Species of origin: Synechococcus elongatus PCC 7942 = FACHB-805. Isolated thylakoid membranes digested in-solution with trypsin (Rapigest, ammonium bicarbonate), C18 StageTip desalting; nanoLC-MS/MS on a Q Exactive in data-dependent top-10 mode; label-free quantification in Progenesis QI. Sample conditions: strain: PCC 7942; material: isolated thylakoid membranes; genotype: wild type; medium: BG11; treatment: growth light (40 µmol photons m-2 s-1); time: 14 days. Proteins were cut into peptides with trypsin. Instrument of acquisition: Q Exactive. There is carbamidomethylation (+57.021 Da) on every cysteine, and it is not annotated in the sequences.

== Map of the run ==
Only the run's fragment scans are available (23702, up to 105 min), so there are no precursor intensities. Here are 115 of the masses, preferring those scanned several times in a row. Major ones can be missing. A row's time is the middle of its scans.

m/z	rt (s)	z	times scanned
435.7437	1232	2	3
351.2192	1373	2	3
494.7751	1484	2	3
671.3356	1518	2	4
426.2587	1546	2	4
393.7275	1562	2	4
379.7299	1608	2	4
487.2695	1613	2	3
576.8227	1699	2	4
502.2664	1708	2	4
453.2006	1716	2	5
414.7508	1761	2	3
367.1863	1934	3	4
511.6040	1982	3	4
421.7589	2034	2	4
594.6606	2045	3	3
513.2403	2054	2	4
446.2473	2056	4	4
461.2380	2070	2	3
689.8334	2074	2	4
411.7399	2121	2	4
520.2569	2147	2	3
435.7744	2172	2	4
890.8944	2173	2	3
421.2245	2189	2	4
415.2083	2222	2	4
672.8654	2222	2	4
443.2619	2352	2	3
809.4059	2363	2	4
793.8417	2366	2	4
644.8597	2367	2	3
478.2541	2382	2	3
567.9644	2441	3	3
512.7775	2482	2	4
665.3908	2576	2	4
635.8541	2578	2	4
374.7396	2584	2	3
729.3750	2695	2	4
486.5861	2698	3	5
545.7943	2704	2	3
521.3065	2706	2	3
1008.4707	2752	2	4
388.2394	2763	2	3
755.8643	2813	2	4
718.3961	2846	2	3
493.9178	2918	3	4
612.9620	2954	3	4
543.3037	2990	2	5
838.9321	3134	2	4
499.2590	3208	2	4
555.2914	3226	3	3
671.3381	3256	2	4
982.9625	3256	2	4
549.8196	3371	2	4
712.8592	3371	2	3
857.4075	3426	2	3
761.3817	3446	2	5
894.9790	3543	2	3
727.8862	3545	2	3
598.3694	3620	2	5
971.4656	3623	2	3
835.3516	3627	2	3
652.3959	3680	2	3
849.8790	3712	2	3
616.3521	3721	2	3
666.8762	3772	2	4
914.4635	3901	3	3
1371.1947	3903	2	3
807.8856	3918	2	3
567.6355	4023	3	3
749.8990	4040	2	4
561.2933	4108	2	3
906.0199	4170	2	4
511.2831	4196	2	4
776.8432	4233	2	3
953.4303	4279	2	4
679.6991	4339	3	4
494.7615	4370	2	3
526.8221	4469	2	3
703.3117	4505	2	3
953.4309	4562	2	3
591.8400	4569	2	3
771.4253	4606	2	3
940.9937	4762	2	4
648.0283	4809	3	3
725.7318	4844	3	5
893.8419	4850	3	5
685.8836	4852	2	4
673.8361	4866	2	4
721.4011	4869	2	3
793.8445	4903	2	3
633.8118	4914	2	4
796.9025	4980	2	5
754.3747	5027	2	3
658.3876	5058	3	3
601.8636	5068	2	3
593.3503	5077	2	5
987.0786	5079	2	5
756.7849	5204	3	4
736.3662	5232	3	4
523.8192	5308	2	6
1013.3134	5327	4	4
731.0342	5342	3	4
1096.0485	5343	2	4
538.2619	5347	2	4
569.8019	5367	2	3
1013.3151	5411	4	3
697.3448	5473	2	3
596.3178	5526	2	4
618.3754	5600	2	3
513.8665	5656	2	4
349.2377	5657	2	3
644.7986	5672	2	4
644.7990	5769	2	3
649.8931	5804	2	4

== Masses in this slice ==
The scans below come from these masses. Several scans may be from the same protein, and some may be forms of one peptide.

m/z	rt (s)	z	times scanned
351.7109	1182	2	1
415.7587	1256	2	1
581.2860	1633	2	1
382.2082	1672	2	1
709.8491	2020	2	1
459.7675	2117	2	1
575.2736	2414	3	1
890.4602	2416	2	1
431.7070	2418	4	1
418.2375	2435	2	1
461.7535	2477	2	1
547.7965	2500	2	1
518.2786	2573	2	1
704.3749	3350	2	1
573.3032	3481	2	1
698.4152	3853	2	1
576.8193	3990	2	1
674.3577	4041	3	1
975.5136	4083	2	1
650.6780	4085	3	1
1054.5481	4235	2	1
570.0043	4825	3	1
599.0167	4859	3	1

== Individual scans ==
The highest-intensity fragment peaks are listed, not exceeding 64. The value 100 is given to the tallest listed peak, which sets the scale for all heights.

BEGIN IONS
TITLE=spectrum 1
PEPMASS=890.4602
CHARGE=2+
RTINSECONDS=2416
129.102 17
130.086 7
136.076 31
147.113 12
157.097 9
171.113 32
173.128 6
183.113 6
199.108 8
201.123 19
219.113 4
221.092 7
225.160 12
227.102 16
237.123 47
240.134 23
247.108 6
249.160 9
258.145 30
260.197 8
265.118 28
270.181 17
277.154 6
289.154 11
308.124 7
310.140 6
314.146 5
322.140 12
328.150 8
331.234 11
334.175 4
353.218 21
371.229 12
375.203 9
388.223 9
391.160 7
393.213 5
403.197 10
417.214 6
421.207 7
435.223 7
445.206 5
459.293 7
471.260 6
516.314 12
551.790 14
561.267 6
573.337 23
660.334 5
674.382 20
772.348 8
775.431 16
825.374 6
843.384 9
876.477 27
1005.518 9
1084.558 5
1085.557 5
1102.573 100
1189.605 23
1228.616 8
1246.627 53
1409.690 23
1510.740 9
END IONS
Potential peptides:
#1 IGVTYGSPETTTGGQALK 99%
Explained peaks:
y1-H2O 129.102
y1-NH3 130.086
imm(Y) 136.076
y1 147.113
GV internal 157.097
b2 171.113
VT-CO internal 173.128
VT-H2O internal 183.113
PE-CO internal 199.108
VT internal 201.123
YG internal 221.092
PE internal 227.102
TY-CO internal 237.123
GVT-H2O internal 240.134
TY-H2O internal 247.108
GVT internal 258.145
y2 260.197
TY internal 265.118
b3 270.181
YGS internal 308.124
PET-H2O internal 310.140
GGQA internal 314.146
TYG internal 322.140
PET internal 328.150
y3 331.234
b4-H2O 353.218
b4 371.229
GVTY internal 421.207
y4 459.293
y5 516.314
y11²⁺ 551.790
y6 573.337
b7-H2O 660.334
y7 674.382
y8 775.431
y9 876.477
y10 1005.518
y11-H2O 1084.558
y11-H2O 13C 1085.557
y11 1102.573
y12 1189.605
y13-H2O 1228.616
y13 1246.627
y14 1409.690
y15 1510.740

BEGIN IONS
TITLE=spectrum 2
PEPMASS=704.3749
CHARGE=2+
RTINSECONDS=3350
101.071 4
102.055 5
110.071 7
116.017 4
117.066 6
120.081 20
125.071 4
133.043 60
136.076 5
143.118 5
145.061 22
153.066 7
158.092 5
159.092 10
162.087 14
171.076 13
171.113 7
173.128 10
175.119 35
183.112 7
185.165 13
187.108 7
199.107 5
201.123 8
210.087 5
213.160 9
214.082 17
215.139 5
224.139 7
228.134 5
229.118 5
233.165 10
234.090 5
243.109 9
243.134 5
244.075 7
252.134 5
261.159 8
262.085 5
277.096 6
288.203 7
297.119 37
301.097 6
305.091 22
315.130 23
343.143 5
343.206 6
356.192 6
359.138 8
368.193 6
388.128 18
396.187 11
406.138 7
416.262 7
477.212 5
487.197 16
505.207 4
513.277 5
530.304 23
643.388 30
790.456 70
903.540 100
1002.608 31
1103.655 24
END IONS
Potential peptides:
#1 SGCTVIFLNQLR 99%
Explained peaks:
imm(Q) 101.071
a2 117.066
imm(F) 120.081
imm(C(cam)) 133.043
b2 145.061
y1-NH3 158.092
TV-CO internal 173.128
y1 175.119
TV-H2O internal 183.112
VI-CO internal 185.165
TV internal 201.123
VI internal 213.160
LN internal 228.134
IF-CO internal 233.165
CT-CO internal 234.090
NQ internal 243.109
CT-H2O internal 244.075
IF internal 261.159
CT internal 262.085
a3 277.096
y2 288.203
b3 305.091
LNQ internal 356.192
b4-H2O 388.128
b4 406.138
y3 416.262
a5 477.212
b5-H2O 487.197
b5 505.207
y4-NH3 513.277
y4 530.304
y5 643.388
y6 790.456
y7 903.540
y8 1002.608
y9 1103.655

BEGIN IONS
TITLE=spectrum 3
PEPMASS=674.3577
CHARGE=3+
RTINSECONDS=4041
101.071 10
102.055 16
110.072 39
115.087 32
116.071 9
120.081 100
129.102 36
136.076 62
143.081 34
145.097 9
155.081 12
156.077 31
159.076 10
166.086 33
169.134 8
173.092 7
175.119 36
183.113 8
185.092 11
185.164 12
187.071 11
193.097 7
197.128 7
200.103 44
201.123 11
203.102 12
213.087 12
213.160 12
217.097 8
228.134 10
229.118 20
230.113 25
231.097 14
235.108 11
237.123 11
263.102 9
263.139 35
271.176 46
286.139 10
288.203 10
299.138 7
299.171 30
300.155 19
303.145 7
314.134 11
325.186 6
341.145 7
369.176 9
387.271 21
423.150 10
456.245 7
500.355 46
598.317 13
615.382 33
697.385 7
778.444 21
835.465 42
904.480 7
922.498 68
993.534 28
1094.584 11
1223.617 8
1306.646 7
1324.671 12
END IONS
Potential peptides:
#1 AAGVIDAVTETASGYDIVIR 99%
Explained peaks:
imm(E) 102.055
a2 115.087
imm(Y) 136.076
b2 143.081
TA-CO internal 145.097
TA-H2O internal 155.081
AS internal 159.076
TA internal 173.092
y1 175.119
VT-H2O internal 183.113
VI-CO internal 185.164
DA internal 187.071
b3 200.103
VT internal 201.123
TE-CO internal 203.102
TE-H2O internal 213.087
VI internal 213.160
AGV internal 228.134
ID internal 229.118
TE internal 231.097
y2-NH3 271.176
DAV internal 286.139
y2 288.203
b4 299.171
IDA internal 300.155
y3 387.271
SGYD internal 423.150
y4 500.355
b7 598.317
y5 615.382
b8 697.385
y6 778.444
y7 835.465
y8-H2O 904.480
y8 922.498
y9 993.534
y10 1094.584
y11 1223.617
y12 1324.671

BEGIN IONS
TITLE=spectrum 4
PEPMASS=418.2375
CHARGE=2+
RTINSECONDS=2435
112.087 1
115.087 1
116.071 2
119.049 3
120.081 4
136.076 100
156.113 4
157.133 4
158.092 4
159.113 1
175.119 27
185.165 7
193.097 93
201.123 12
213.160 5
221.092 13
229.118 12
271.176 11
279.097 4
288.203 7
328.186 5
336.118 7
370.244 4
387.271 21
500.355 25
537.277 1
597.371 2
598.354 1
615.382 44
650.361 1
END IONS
Compared with scan 3, this peptide measures about 1185.59 Da lighter. The peaks in common include scan 3's y1, y2, y3, y4 and y5.
Potential peptides:
#1 GYDIVIR 99%
Explained peaks:
imm(R-NH3) 112.087
imm(Y) 136.076
y1-NH3 158.092
y1 175.119
IV-CO internal 185.165
a2 193.097
DI-CO internal 201.123
IV internal 213.160
b2 221.092
DI internal 229.118
y2-NH3 271.176
YD internal 279.097
y2 288.203
DIV internal 328.186
b3 336.118
y3-NH3 370.244
y3 387.271
y4 500.355
y5-H2O 597.371
y5-NH3 598.354
y5 615.382

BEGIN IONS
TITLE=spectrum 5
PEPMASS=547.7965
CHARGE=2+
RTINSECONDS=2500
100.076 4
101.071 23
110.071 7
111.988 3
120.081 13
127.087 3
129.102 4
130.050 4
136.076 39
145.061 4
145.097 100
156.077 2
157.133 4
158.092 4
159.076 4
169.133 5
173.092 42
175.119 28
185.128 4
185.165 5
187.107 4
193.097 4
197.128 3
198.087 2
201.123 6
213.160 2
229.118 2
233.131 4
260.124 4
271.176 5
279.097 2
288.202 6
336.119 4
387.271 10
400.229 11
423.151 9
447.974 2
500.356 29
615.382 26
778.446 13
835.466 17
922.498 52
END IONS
Compared with scan 4, the neutral mass is about 259.12 Da heavier. The peaks in common include scan 4's y1, y2, y3, y4 and y5.
Potential peptides:
#1 TASGYDIVIR 99%
Explained peaks:
imm(Y) 136.076
SG internal 145.061
a2 145.097
y1-NH3 158.092
AS internal 159.076
b2 173.092
y1 175.119
IV-CO internal 185.165
DI-CO internal 201.123
IV internal 213.160
DI internal 229.118
b3 260.124
y2-NH3 271.176
YD internal 279.097
y2 288.202
GYD internal 336.119
y3 387.271
SGYD internal 423.151
y4 500.356
y5 615.382
y6 778.446
y7 835.466
y8 922.498

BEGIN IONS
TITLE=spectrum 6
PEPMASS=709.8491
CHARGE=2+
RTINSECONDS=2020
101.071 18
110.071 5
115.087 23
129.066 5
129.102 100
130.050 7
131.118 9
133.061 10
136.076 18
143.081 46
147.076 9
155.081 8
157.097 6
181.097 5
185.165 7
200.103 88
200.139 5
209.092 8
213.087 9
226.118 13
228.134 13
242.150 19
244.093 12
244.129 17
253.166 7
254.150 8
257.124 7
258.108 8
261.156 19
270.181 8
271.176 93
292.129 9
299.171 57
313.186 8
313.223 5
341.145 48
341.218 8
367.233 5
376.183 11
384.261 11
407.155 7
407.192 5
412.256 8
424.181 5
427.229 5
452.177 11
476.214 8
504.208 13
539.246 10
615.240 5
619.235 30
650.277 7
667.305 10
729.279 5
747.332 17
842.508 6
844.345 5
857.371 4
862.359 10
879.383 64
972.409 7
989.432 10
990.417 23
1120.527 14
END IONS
Potential peptides: unassigned

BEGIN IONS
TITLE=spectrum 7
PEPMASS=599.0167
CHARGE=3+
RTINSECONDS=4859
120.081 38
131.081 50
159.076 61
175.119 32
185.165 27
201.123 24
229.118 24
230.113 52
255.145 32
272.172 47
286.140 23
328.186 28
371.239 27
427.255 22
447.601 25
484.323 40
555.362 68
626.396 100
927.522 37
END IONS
Potential peptides:
#1 SAAVDIVVIDSVAALVPR 99%
Explained peaks:
a2 131.081
b2 159.076
y1 175.119
DI-CO internal 201.123
DI internal 229.118
b3 230.113
y2-NH3 255.145
y2 272.172
AVD internal 286.140
VDI internal 328.186
y3 371.239
VDIV internal 427.255
y4 484.323
y5 555.362
y6 626.396
y9 927.522

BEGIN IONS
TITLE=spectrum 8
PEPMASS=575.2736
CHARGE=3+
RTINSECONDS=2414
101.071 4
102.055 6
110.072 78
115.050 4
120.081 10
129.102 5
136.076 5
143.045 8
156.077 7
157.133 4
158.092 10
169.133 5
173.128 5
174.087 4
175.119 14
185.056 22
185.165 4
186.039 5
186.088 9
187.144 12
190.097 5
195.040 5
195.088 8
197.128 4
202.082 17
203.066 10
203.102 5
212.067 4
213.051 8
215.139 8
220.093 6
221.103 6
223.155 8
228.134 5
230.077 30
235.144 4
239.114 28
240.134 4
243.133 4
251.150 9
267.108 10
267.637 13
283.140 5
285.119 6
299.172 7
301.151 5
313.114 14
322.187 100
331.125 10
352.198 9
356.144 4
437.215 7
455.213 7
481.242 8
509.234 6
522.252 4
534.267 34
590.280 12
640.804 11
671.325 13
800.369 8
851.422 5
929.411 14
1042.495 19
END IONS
Potential peptides:
#1 DNTITHLEEHPDFR 99%
Explained peaks:
imm(E) 102.055
imm(H) 110.072
imm(F) 120.081
y1-NH3 158.092
y1 175.119
TI-CO internal 187.144
TI-H2O internal 197.128
a2 202.082
b2-H2O 212.067
b2-NH3 213.051
TI internal 215.139
TH-H2O internal 221.103
HL-CO internal 223.155
b2 230.077
TH internal 239.114
LE internal 243.133
HL internal 251.150
EH internal 267.108
y4²⁺ 267.637
b3-H2O 313.114
y2 322.187
b3 331.125
ITH internal 352.198
y3 437.215
THLE internal 481.242
HLEE internal 509.234
y4 534.267
y9²⁺ 590.280
y10²⁺ 640.804
y5 671.325
y6 800.369
y7 929.411
y8 1042.495

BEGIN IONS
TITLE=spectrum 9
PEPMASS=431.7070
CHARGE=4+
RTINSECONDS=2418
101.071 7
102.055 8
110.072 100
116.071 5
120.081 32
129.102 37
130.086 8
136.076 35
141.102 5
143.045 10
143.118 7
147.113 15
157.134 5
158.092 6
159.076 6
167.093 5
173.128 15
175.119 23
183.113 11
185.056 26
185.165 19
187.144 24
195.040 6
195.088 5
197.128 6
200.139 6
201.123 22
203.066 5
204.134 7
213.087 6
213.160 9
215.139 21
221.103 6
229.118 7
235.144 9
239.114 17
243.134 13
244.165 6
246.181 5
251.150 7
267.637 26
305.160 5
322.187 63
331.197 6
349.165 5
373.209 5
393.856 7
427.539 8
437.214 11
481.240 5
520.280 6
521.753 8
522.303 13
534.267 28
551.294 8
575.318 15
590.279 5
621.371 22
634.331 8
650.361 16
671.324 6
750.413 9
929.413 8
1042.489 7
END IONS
The same neutral mass as scan 8, in a different charge state and at about the same time. Recurring here: scan 8's y2, y3, y4, y4²⁺, y5, y7, y8 and y9²⁺.
Potential peptides:
#1 DNTITHLEEHPDFR 99%
Explained peaks:
imm(E) 102.055
imm(H) 110.072
imm(F) 120.081
y1-NH3 158.092
y1 175.119
y4²⁺ 267.637
y2-NH3 305.160
y2 322.187
y9³⁺ 393.856
y10³⁺ 427.539
y3 437.214
THLE internal 481.240
y8²⁺ 521.753
y4 534.267
y9²⁺ 590.279
y5 671.324
y7 929.413
y8 1042.489

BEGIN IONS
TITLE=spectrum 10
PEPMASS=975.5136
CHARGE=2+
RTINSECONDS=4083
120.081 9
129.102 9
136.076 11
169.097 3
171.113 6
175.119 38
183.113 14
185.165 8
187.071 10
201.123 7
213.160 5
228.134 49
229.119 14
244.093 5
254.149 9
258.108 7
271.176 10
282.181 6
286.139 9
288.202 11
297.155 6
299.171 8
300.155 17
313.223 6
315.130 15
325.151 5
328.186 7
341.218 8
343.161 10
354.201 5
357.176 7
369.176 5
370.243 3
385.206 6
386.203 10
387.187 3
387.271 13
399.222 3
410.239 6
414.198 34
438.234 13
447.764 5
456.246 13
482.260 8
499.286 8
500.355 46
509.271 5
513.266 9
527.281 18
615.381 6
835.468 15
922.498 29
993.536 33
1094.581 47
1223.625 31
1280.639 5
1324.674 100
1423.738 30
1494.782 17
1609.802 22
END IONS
Relative to scan 3, this peptide measures about 71.04 Da lighter. The peaks in common include scan 3's y4, y5, y7, y8, y9, y10, y11 and y12. Moved by the same mass: that scan's b4 to 228.134 (b3 here), b7 to 527.281 (b6 here).
Potential peptides:
#1 AGVIDAVTETASGYDIVIR 99%
Explained peaks:
imm(Y) 136.076
AV internal 171.113
y1 175.119
VT-H2O internal 183.113
VI-CO internal 185.165
DA internal 187.071
VT internal 201.123
VI internal 213.160
b3 228.134
ID internal 229.119
y2-NH3 271.176
DAV internal 286.139
y2 288.202
IDA internal 300.155
a4 313.223
VID internal 328.186
b4 341.218
y3-NH3 370.243
GVID internal 385.206
DAVT internal 387.187
y3 387.271
VIDA internal 399.222
b5-H2O 438.234
b5 456.246
a6 499.286
y4 500.355
b6-H2O 509.271
b6 527.281
y5 615.381
y7 835.468
y8 922.498
y9 993.536
y10 1094.581
y11 1223.625
y12 1324.674
y13 1423.738
y14 1494.782
y15 1609.802

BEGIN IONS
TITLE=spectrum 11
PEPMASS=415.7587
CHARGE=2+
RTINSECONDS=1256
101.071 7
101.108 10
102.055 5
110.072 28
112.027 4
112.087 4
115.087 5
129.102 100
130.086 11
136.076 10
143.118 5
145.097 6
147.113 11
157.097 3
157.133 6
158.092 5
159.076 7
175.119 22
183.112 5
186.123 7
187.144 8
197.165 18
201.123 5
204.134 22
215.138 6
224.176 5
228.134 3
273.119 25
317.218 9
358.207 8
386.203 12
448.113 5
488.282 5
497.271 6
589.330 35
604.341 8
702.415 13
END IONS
Potential peptides:
#1 KITGNIGK 99%
Explained peaks:
a1 101.108
y1-H2O 129.102
y1-NH3 130.086
y1 147.113
y2-H2O 186.123
y2 204.134
b2-H2O 224.176
TGN internal 273.119
y3 317.218
ITGN internal 386.203
y5 488.282
b5-NH3 497.271
y6 589.330
y7 702.415

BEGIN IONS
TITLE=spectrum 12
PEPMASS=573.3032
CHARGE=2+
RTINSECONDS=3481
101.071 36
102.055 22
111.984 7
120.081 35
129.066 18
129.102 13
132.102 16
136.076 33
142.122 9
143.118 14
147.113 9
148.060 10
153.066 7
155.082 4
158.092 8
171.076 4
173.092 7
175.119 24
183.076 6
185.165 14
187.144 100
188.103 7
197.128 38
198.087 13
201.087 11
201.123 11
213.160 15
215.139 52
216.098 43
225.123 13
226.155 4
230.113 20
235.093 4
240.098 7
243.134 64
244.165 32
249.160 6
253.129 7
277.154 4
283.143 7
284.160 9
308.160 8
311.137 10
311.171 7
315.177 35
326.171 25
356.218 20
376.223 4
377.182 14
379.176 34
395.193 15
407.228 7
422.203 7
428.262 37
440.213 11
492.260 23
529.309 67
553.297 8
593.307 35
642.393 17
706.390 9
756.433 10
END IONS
Potential peptides: no peptide assigned

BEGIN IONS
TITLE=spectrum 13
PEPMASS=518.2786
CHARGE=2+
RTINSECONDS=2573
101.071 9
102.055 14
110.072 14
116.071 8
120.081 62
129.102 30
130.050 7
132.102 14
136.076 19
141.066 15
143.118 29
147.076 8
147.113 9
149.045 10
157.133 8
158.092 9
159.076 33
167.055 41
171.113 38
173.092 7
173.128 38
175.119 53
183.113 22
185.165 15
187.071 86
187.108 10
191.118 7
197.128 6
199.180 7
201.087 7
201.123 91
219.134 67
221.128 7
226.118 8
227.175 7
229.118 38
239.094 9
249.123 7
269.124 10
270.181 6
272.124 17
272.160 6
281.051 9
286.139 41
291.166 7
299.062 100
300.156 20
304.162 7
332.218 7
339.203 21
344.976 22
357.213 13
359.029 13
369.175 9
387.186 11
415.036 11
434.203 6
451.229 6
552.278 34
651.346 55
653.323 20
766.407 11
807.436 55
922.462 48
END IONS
Potential peptides:
#1 IDGVVTFER 99%
Explained peaks:
imm(E) 102.055
imm(F) 120.081
y1-NH3 158.092
y1 175.119
a2 201.123
b2 229.118
DGV internal 272.124
b3 286.139
y2 304.162
GVVT internal 357.213
y3-NH3 434.203
y3 451.229
y4 552.278
y5 651.346
y7 807.436
y8 922.462

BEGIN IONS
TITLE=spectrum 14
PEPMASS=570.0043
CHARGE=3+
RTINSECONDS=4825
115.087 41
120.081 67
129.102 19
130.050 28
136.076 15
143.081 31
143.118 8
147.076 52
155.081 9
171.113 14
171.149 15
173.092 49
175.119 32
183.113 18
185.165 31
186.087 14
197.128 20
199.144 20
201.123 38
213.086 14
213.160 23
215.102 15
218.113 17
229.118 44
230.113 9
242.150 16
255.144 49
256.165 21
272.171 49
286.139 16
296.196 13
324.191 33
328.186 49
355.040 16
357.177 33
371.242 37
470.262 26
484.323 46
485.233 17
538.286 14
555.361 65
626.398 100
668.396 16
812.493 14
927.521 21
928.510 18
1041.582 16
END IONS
Relative to scan 7, the neutral mass is about 87.04 Da lighter. The peaks in common include scan 7's y1, y2, y3, y4, y5, y6 and y9. Shifted by that mass: scan 7's b3 to 143.081 (b2 here).
Potential peptides:
#1 AAVDIVVIDSVAALVPR 99%
Explained peaks:
a2 115.087
b2 143.081
AV-CO internal 143.118
AV internal 171.113
VV-CO internal 171.149
y1 175.119
IV-CO internal 185.165
VP internal 197.128
VV internal 199.144
DI-CO internal 201.123
IV internal 213.160
VD internal 215.102
DI internal 229.118
b3 242.150
y2-NH3 255.144
AAL internal 256.165
y2 272.171
AVD internal 286.139
VDI internal 328.186
b4 357.177
y3 371.242
b5 470.262
y4 484.323
y5 555.361
y6 626.398
b7 668.396
y8 812.493
y9 927.521

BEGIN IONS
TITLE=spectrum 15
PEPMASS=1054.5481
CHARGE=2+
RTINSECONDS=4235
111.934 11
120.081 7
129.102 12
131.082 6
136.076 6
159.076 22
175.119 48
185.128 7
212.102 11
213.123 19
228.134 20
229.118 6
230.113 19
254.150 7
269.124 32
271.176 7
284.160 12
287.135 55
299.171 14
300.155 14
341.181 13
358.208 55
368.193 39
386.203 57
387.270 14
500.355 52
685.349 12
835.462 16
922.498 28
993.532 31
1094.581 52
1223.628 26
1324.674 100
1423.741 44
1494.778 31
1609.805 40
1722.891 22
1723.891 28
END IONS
Against scan 3, this peptide measures about 87.03 Da heavier. The peaks in common include scan 3's y3, y4, y7, y8, y9, y10, y11 and y12. Shifted by that mass: scan 3's b2 to 230.113 (b3 here), b3 to 287.135 (b4 here), b4 to 386.203 (b5 here), b7 to 685.349 (b8 here).
Potential peptides:
#1 SAAGVIDAVTETASGYDIVIR 99%
Explained peaks:
a2 131.082
imm(Y) 136.076
b2 159.076
y1 175.119
b3-H2O 212.102
AGV internal 228.134
ID internal 229.118
b3 230.113
b4-H2O 269.124
y2-NH3 271.176
b4 287.135
AAGV internal 299.171
IDA internal 300.155
a5 358.208
b5-H2O 368.193
b5 386.203
y3 387.270
y4 500.355
b8 685.349
y7 835.462
y8 922.498
y9 993.532
y10 1094.581
y11 1223.628
y12 1324.674
y13 1423.741
y14 1494.778
y15 1609.805
y16 1722.891
y16 13C 1723.891

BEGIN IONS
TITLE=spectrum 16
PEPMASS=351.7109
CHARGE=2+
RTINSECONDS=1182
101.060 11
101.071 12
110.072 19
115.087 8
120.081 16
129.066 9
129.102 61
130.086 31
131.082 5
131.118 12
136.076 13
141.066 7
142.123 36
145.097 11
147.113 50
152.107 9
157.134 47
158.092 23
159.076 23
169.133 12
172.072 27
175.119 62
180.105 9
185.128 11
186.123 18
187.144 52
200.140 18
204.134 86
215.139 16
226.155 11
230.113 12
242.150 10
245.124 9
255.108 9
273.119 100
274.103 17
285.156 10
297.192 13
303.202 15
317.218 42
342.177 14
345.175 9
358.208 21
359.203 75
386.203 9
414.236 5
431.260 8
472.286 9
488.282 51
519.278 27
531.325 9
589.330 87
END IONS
Against scan 11, the neutral mass is about 128.10 Da lighter. The peaks in common include scan 11's y1, y2, y3, y5 and y6.
Potential peptides:
#1 ITGNIGK 99%
Explained peaks:
y1-H2O 129.102
y1-NH3 130.086
y1 147.113
y2-H2O 186.123
a2 187.144
y2 204.134
b2 215.139
TGN-H2O internal 255.108
TGN internal 273.119
GNI internal 285.156
y3 317.218
GNIG internal 342.177
a4 358.208
b4 386.203
y4-NH3 414.236
y4 431.260
y5 488.282
y6 589.330

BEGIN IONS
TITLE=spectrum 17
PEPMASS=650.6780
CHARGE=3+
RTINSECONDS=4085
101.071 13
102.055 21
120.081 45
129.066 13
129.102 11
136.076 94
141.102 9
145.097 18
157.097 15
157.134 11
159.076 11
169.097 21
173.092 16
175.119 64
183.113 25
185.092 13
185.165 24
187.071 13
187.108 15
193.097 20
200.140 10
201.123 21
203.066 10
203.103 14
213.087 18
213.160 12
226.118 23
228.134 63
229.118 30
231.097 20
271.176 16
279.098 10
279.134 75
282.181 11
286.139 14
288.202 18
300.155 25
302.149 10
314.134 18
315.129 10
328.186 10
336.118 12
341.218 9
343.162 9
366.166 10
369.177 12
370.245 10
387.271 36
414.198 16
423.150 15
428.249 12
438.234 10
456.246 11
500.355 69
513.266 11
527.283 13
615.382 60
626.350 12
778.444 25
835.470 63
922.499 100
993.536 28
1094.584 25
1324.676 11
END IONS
The same neutral mass as scan 10, in a different charge state and at about the same time. The peaks in common include scan 10's y3, y4, y5, y7, y8, y9, y10 and y12.
Potential peptides:
#1 AGVIDAVTETASGYDIVIR 99%
Explained peaks:
a2 101.071
imm(E) 102.055
b2 129.066
GV-CO internal 129.102
imm(Y) 136.076
TA-CO internal 145.097
GV internal 157.097
AS internal 159.076
TA internal 173.092
y1 175.119
VT-H2O internal 183.113
VI-CO internal 185.165
DA internal 187.071
a3 200.140
VT internal 201.123
TE-CO internal 203.103
TE-H2O internal 213.087
VI internal 213.160
b3 228.134
ID internal 229.118
TE internal 231.097
y2-NH3 271.176
YD internal 279.098
DAV internal 286.139
y2 288.202
IDA internal 300.155
VID internal 328.186
GYD internal 336.118
b4 341.218
y3-NH3 370.245
y3 387.271
SGYD internal 423.150
a5 428.249
b5-H2O 438.234
b5 456.246
y4 500.355
b6 527.283
y5 615.382
b7 626.350
y6 778.444
y7 835.470
y8 922.499
y9 993.536
y10 1094.584
y12 1324.676

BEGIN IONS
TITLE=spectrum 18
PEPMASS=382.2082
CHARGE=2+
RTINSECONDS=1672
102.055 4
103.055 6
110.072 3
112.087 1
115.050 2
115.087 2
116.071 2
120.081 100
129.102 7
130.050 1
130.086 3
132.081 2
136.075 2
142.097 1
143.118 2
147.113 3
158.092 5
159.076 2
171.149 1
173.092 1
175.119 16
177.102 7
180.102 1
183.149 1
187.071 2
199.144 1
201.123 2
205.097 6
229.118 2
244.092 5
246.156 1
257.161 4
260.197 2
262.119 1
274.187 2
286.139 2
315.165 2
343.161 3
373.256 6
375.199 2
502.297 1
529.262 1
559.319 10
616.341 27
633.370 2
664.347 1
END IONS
Potential peptides:
#1 FGGEVVR 99%
Explained peaks:
imm(E) 102.055
imm(R-NH3) 112.087
GG internal 115.050
imm(F) 120.081
y1-NH3 158.092
GE-CO internal 159.076
VV-CO internal 171.149
y1 175.119
a2 177.102
GE internal 187.071
VV internal 199.144
EV-CO internal 201.123
b2 205.097
EV internal 229.118
GGE internal 244.092
y2-NH3 257.161
b3 262.119
y2 274.187
GEV internal 286.139
GGEV internal 343.161
y3 373.256
y4 502.297
y5 559.319
y6 616.341

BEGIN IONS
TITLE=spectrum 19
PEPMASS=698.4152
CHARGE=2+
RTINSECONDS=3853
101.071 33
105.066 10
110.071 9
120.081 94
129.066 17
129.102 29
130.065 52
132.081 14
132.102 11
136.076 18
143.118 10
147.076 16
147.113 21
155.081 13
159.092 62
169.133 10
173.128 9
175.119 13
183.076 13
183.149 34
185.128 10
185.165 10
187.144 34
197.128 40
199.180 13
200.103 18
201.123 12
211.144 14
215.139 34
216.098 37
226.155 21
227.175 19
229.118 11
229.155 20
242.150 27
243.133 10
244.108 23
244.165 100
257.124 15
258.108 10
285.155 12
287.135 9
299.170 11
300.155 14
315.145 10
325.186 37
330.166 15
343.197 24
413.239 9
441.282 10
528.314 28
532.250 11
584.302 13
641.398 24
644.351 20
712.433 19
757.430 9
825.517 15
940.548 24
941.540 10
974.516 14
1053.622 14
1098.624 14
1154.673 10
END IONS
Potential peptides:
#1 GALTLDLALGGGLPK 99%
Explained peaks:
a2 101.071
b2 129.066
y1-H2O 129.102
y1 147.113
y2-H2O 226.155
b3 242.150
y2 244.165
LGGG internal 285.155
ALGG internal 299.170
DLA internal 300.155
b4-H2O 325.186
TLD internal 330.166
b4 343.197
LDLA internal 413.239
y6 528.314
y7 641.398
y8 712.433
y9 825.517
y10 940.548
y11 1053.622
y12 1154.673

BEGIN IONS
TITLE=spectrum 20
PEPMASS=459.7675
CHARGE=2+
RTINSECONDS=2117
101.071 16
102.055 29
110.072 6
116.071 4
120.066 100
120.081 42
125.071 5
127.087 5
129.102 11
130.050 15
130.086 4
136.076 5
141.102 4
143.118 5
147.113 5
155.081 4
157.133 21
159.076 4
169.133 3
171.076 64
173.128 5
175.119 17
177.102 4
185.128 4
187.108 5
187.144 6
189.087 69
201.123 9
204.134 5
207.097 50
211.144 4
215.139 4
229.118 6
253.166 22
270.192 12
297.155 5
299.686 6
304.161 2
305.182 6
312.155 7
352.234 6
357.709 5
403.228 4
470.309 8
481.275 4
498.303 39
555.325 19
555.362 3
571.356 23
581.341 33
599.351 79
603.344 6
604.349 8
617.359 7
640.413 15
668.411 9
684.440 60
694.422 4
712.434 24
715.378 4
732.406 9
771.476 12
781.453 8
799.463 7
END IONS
Potential peptides:
#1 LRVETIST 99%
Explained peaks:
y1-H2O 102.055
y1 120.066
IS-CO internal 173.128
TI-CO internal 187.144
y2-H2O 189.087
IS internal 201.123
y2 207.097
TI internal 215.139
VE internal 229.118
b2-NH3 253.166
b2 270.192
b3-NH3 352.234
y7²⁺ 403.228
a4 470.309
b4-NH3 481.275
b4 498.303
a5 571.356
b5-H2O 581.341
b5 599.351
a6 684.440
b6-H2O 694.422
b6 712.434
a7 771.476
b7-H2O 781.453
b7 799.463

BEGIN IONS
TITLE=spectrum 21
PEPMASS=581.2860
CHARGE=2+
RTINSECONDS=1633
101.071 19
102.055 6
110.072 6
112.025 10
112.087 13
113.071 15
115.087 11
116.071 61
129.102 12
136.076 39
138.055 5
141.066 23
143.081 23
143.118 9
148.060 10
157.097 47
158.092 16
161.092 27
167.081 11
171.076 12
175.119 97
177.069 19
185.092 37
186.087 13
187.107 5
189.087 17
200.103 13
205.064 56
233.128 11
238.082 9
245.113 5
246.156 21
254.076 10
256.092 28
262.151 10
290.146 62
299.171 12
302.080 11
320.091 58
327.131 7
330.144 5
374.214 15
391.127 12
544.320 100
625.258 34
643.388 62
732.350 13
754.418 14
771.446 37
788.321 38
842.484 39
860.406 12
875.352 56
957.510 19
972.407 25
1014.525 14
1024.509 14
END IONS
Potential peptides:
#1 M(+15.99)GDAQVGLQAR 99%
Explained peaks:
imm(Q) 101.071
imm(R-NH3) 112.087
VG-CO internal 129.102
b2-CH4SO 141.066
VG internal 157.097
y1-NH3 158.092
y1 175.119
a2 177.069
AQ internal 200.103
b2 205.064
y2 246.156
b3-CH4SO 256.092
AQV internal 299.171
b3-H2O 302.080
b3 320.091
b4-CH4SO 327.131
y3 374.214
b4 391.127
y5 544.320
y6 643.388
y7-NH3 754.418
y7 771.446
y8 842.484
y9 957.510
y10 1014.525

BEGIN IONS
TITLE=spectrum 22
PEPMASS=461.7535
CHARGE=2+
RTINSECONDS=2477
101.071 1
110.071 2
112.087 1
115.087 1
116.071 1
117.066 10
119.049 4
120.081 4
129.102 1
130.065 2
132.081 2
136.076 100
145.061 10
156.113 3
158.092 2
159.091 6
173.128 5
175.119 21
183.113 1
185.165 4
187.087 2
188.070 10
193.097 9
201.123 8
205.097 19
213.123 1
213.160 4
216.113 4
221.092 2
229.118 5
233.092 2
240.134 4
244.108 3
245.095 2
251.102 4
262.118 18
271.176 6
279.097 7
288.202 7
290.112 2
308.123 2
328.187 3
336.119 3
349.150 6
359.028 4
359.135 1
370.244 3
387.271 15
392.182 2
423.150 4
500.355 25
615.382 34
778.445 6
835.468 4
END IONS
Relative to scan 4, this peptide measures about 87.03 Da heavier. Recurring here: that scan's y1, y2, y3, y4 and y5. Moved by the same mass: that scan's b2 to 308.123 (b3 here), b3 to 423.150 (b4 here).
Potential peptides:
#1 SGYDIVIR 99%
Explained peaks:
imm(R-NH3) 112.087
a2 117.066
imm(Y) 136.076
b2 145.061
y1-NH3 158.092
y1 175.119
IV-CO internal 185.165
GY-CO internal 193.097
DI-CO internal 201.123
IV internal 213.160
GY internal 221.092
DI internal 229.118
YD-CO internal 251.102
y2-NH3 271.176
YD internal 279.097
y2 288.202
b3-H2O 290.112
b3 308.123
DIV internal 328.187
GYD internal 336.119
y3-NH3 370.244
y3 387.271
YDI internal 392.182
b4 423.150
y4 500.355
y5 615.382
y6 778.445
y7 835.468

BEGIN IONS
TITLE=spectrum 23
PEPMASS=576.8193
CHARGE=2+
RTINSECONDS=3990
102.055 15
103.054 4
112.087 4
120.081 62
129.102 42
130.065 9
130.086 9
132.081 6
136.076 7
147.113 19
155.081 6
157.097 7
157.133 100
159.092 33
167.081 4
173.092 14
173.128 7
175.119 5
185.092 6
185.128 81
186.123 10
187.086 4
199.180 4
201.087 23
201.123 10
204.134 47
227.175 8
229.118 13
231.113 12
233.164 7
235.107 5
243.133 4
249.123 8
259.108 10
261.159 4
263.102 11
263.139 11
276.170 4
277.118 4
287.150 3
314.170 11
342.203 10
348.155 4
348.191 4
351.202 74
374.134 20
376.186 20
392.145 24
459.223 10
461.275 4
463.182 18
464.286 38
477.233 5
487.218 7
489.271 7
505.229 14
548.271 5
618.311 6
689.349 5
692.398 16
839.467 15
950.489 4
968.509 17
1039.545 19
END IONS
Potential peptides:
#1 IAEFDILFGK 99%
Explained peaks:
imm(E) 102.055
imm(F) 120.081
y1-H2O 129.102
y1-NH3 130.086
y1 147.113
a2 157.133
AE-CO internal 173.092
b2 185.128
y2-H2O 186.123
IL-CO internal 199.180
AE internal 201.087
DI-CO internal 201.123
y2 204.134
IL internal 227.175
DI internal 229.118
LF-CO internal 233.164
FD-CO internal 235.107
EF-CO internal 249.123
EF-H2O internal 259.108
LF internal 261.159
FD internal 263.102
EF internal 277.118
b3 314.170
DIL internal 342.203
AEF internal 348.155
y3 351.202
EFD-H2O internal 374.134
FDI internal 376.186
EFD internal 392.145
AEFD internal 463.182
y4 464.286
FDIL internal 489.271
EFDI internal 505.229
b6 689.349
y6 692.398
y7 839.467
y8-H2O 950.489
y8 968.509
y9 1039.545

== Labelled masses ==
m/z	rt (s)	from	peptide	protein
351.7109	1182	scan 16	ITGNIGK	recA
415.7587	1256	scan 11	KITGNIGK	recA
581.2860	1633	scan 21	M(+15.99)GDAQVGLQAR	recA
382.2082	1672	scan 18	FGGEVVR	rpmA
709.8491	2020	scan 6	no label	-
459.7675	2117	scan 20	LRVETIST	recA
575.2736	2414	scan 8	DNTITHLEEHPDFR	recA
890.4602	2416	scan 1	IGVTYGSPETTTGGQALK	recA
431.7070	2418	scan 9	DNTITHLEEHPDFR	recA
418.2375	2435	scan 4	GYDIVIR	petA
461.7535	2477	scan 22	SGYDIVIR	petA
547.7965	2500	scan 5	TASGYDIVIR	petA
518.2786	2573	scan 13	IDGVVTFER	rpmA
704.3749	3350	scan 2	SGCTVIFLNQLR	recA
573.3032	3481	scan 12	no label	-
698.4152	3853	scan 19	GALTLDLALGGGLPK	recA
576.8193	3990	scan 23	IAEFDILFGK	recA
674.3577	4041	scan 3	AAGVIDAVTETASGYDIVIR	petA
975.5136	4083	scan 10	AGVIDAVTETASGYDIVIR	petA
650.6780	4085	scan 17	AGVIDAVTETASGYDIVIR	petA
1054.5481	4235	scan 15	SAAGVIDAVTETASGYDIVIR	petA
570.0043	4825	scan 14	AAVDIVVIDSVAALVPR	recA
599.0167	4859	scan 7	SAAVDIVVIDSVAALVPR	recA

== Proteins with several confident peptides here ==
- Scans 1, 2, 7, 8, 9, 11, 14, 16, 19, 20, 21 and 23: 11 peptides of Protein RecA (recA, Q31RD9). These scans cover residues 41-63, 140-157, 164-174, 182-201, 204-221, 262-271 and 308-321 of its 356 residues.
- Scans 3, 4, 5, 10, 15, 17 and 22: 6 peptides of Cytochrome f (petA, Q31NV8). These scans cover residues 215-235 of its 324 residues.
- Scans 13 and 18: 2 peptides of Large ribosomal subunit protein bL27 (rpmA, Q9Z3H6). These scans cover residues 26-32 and 63-71 of its 88 residues.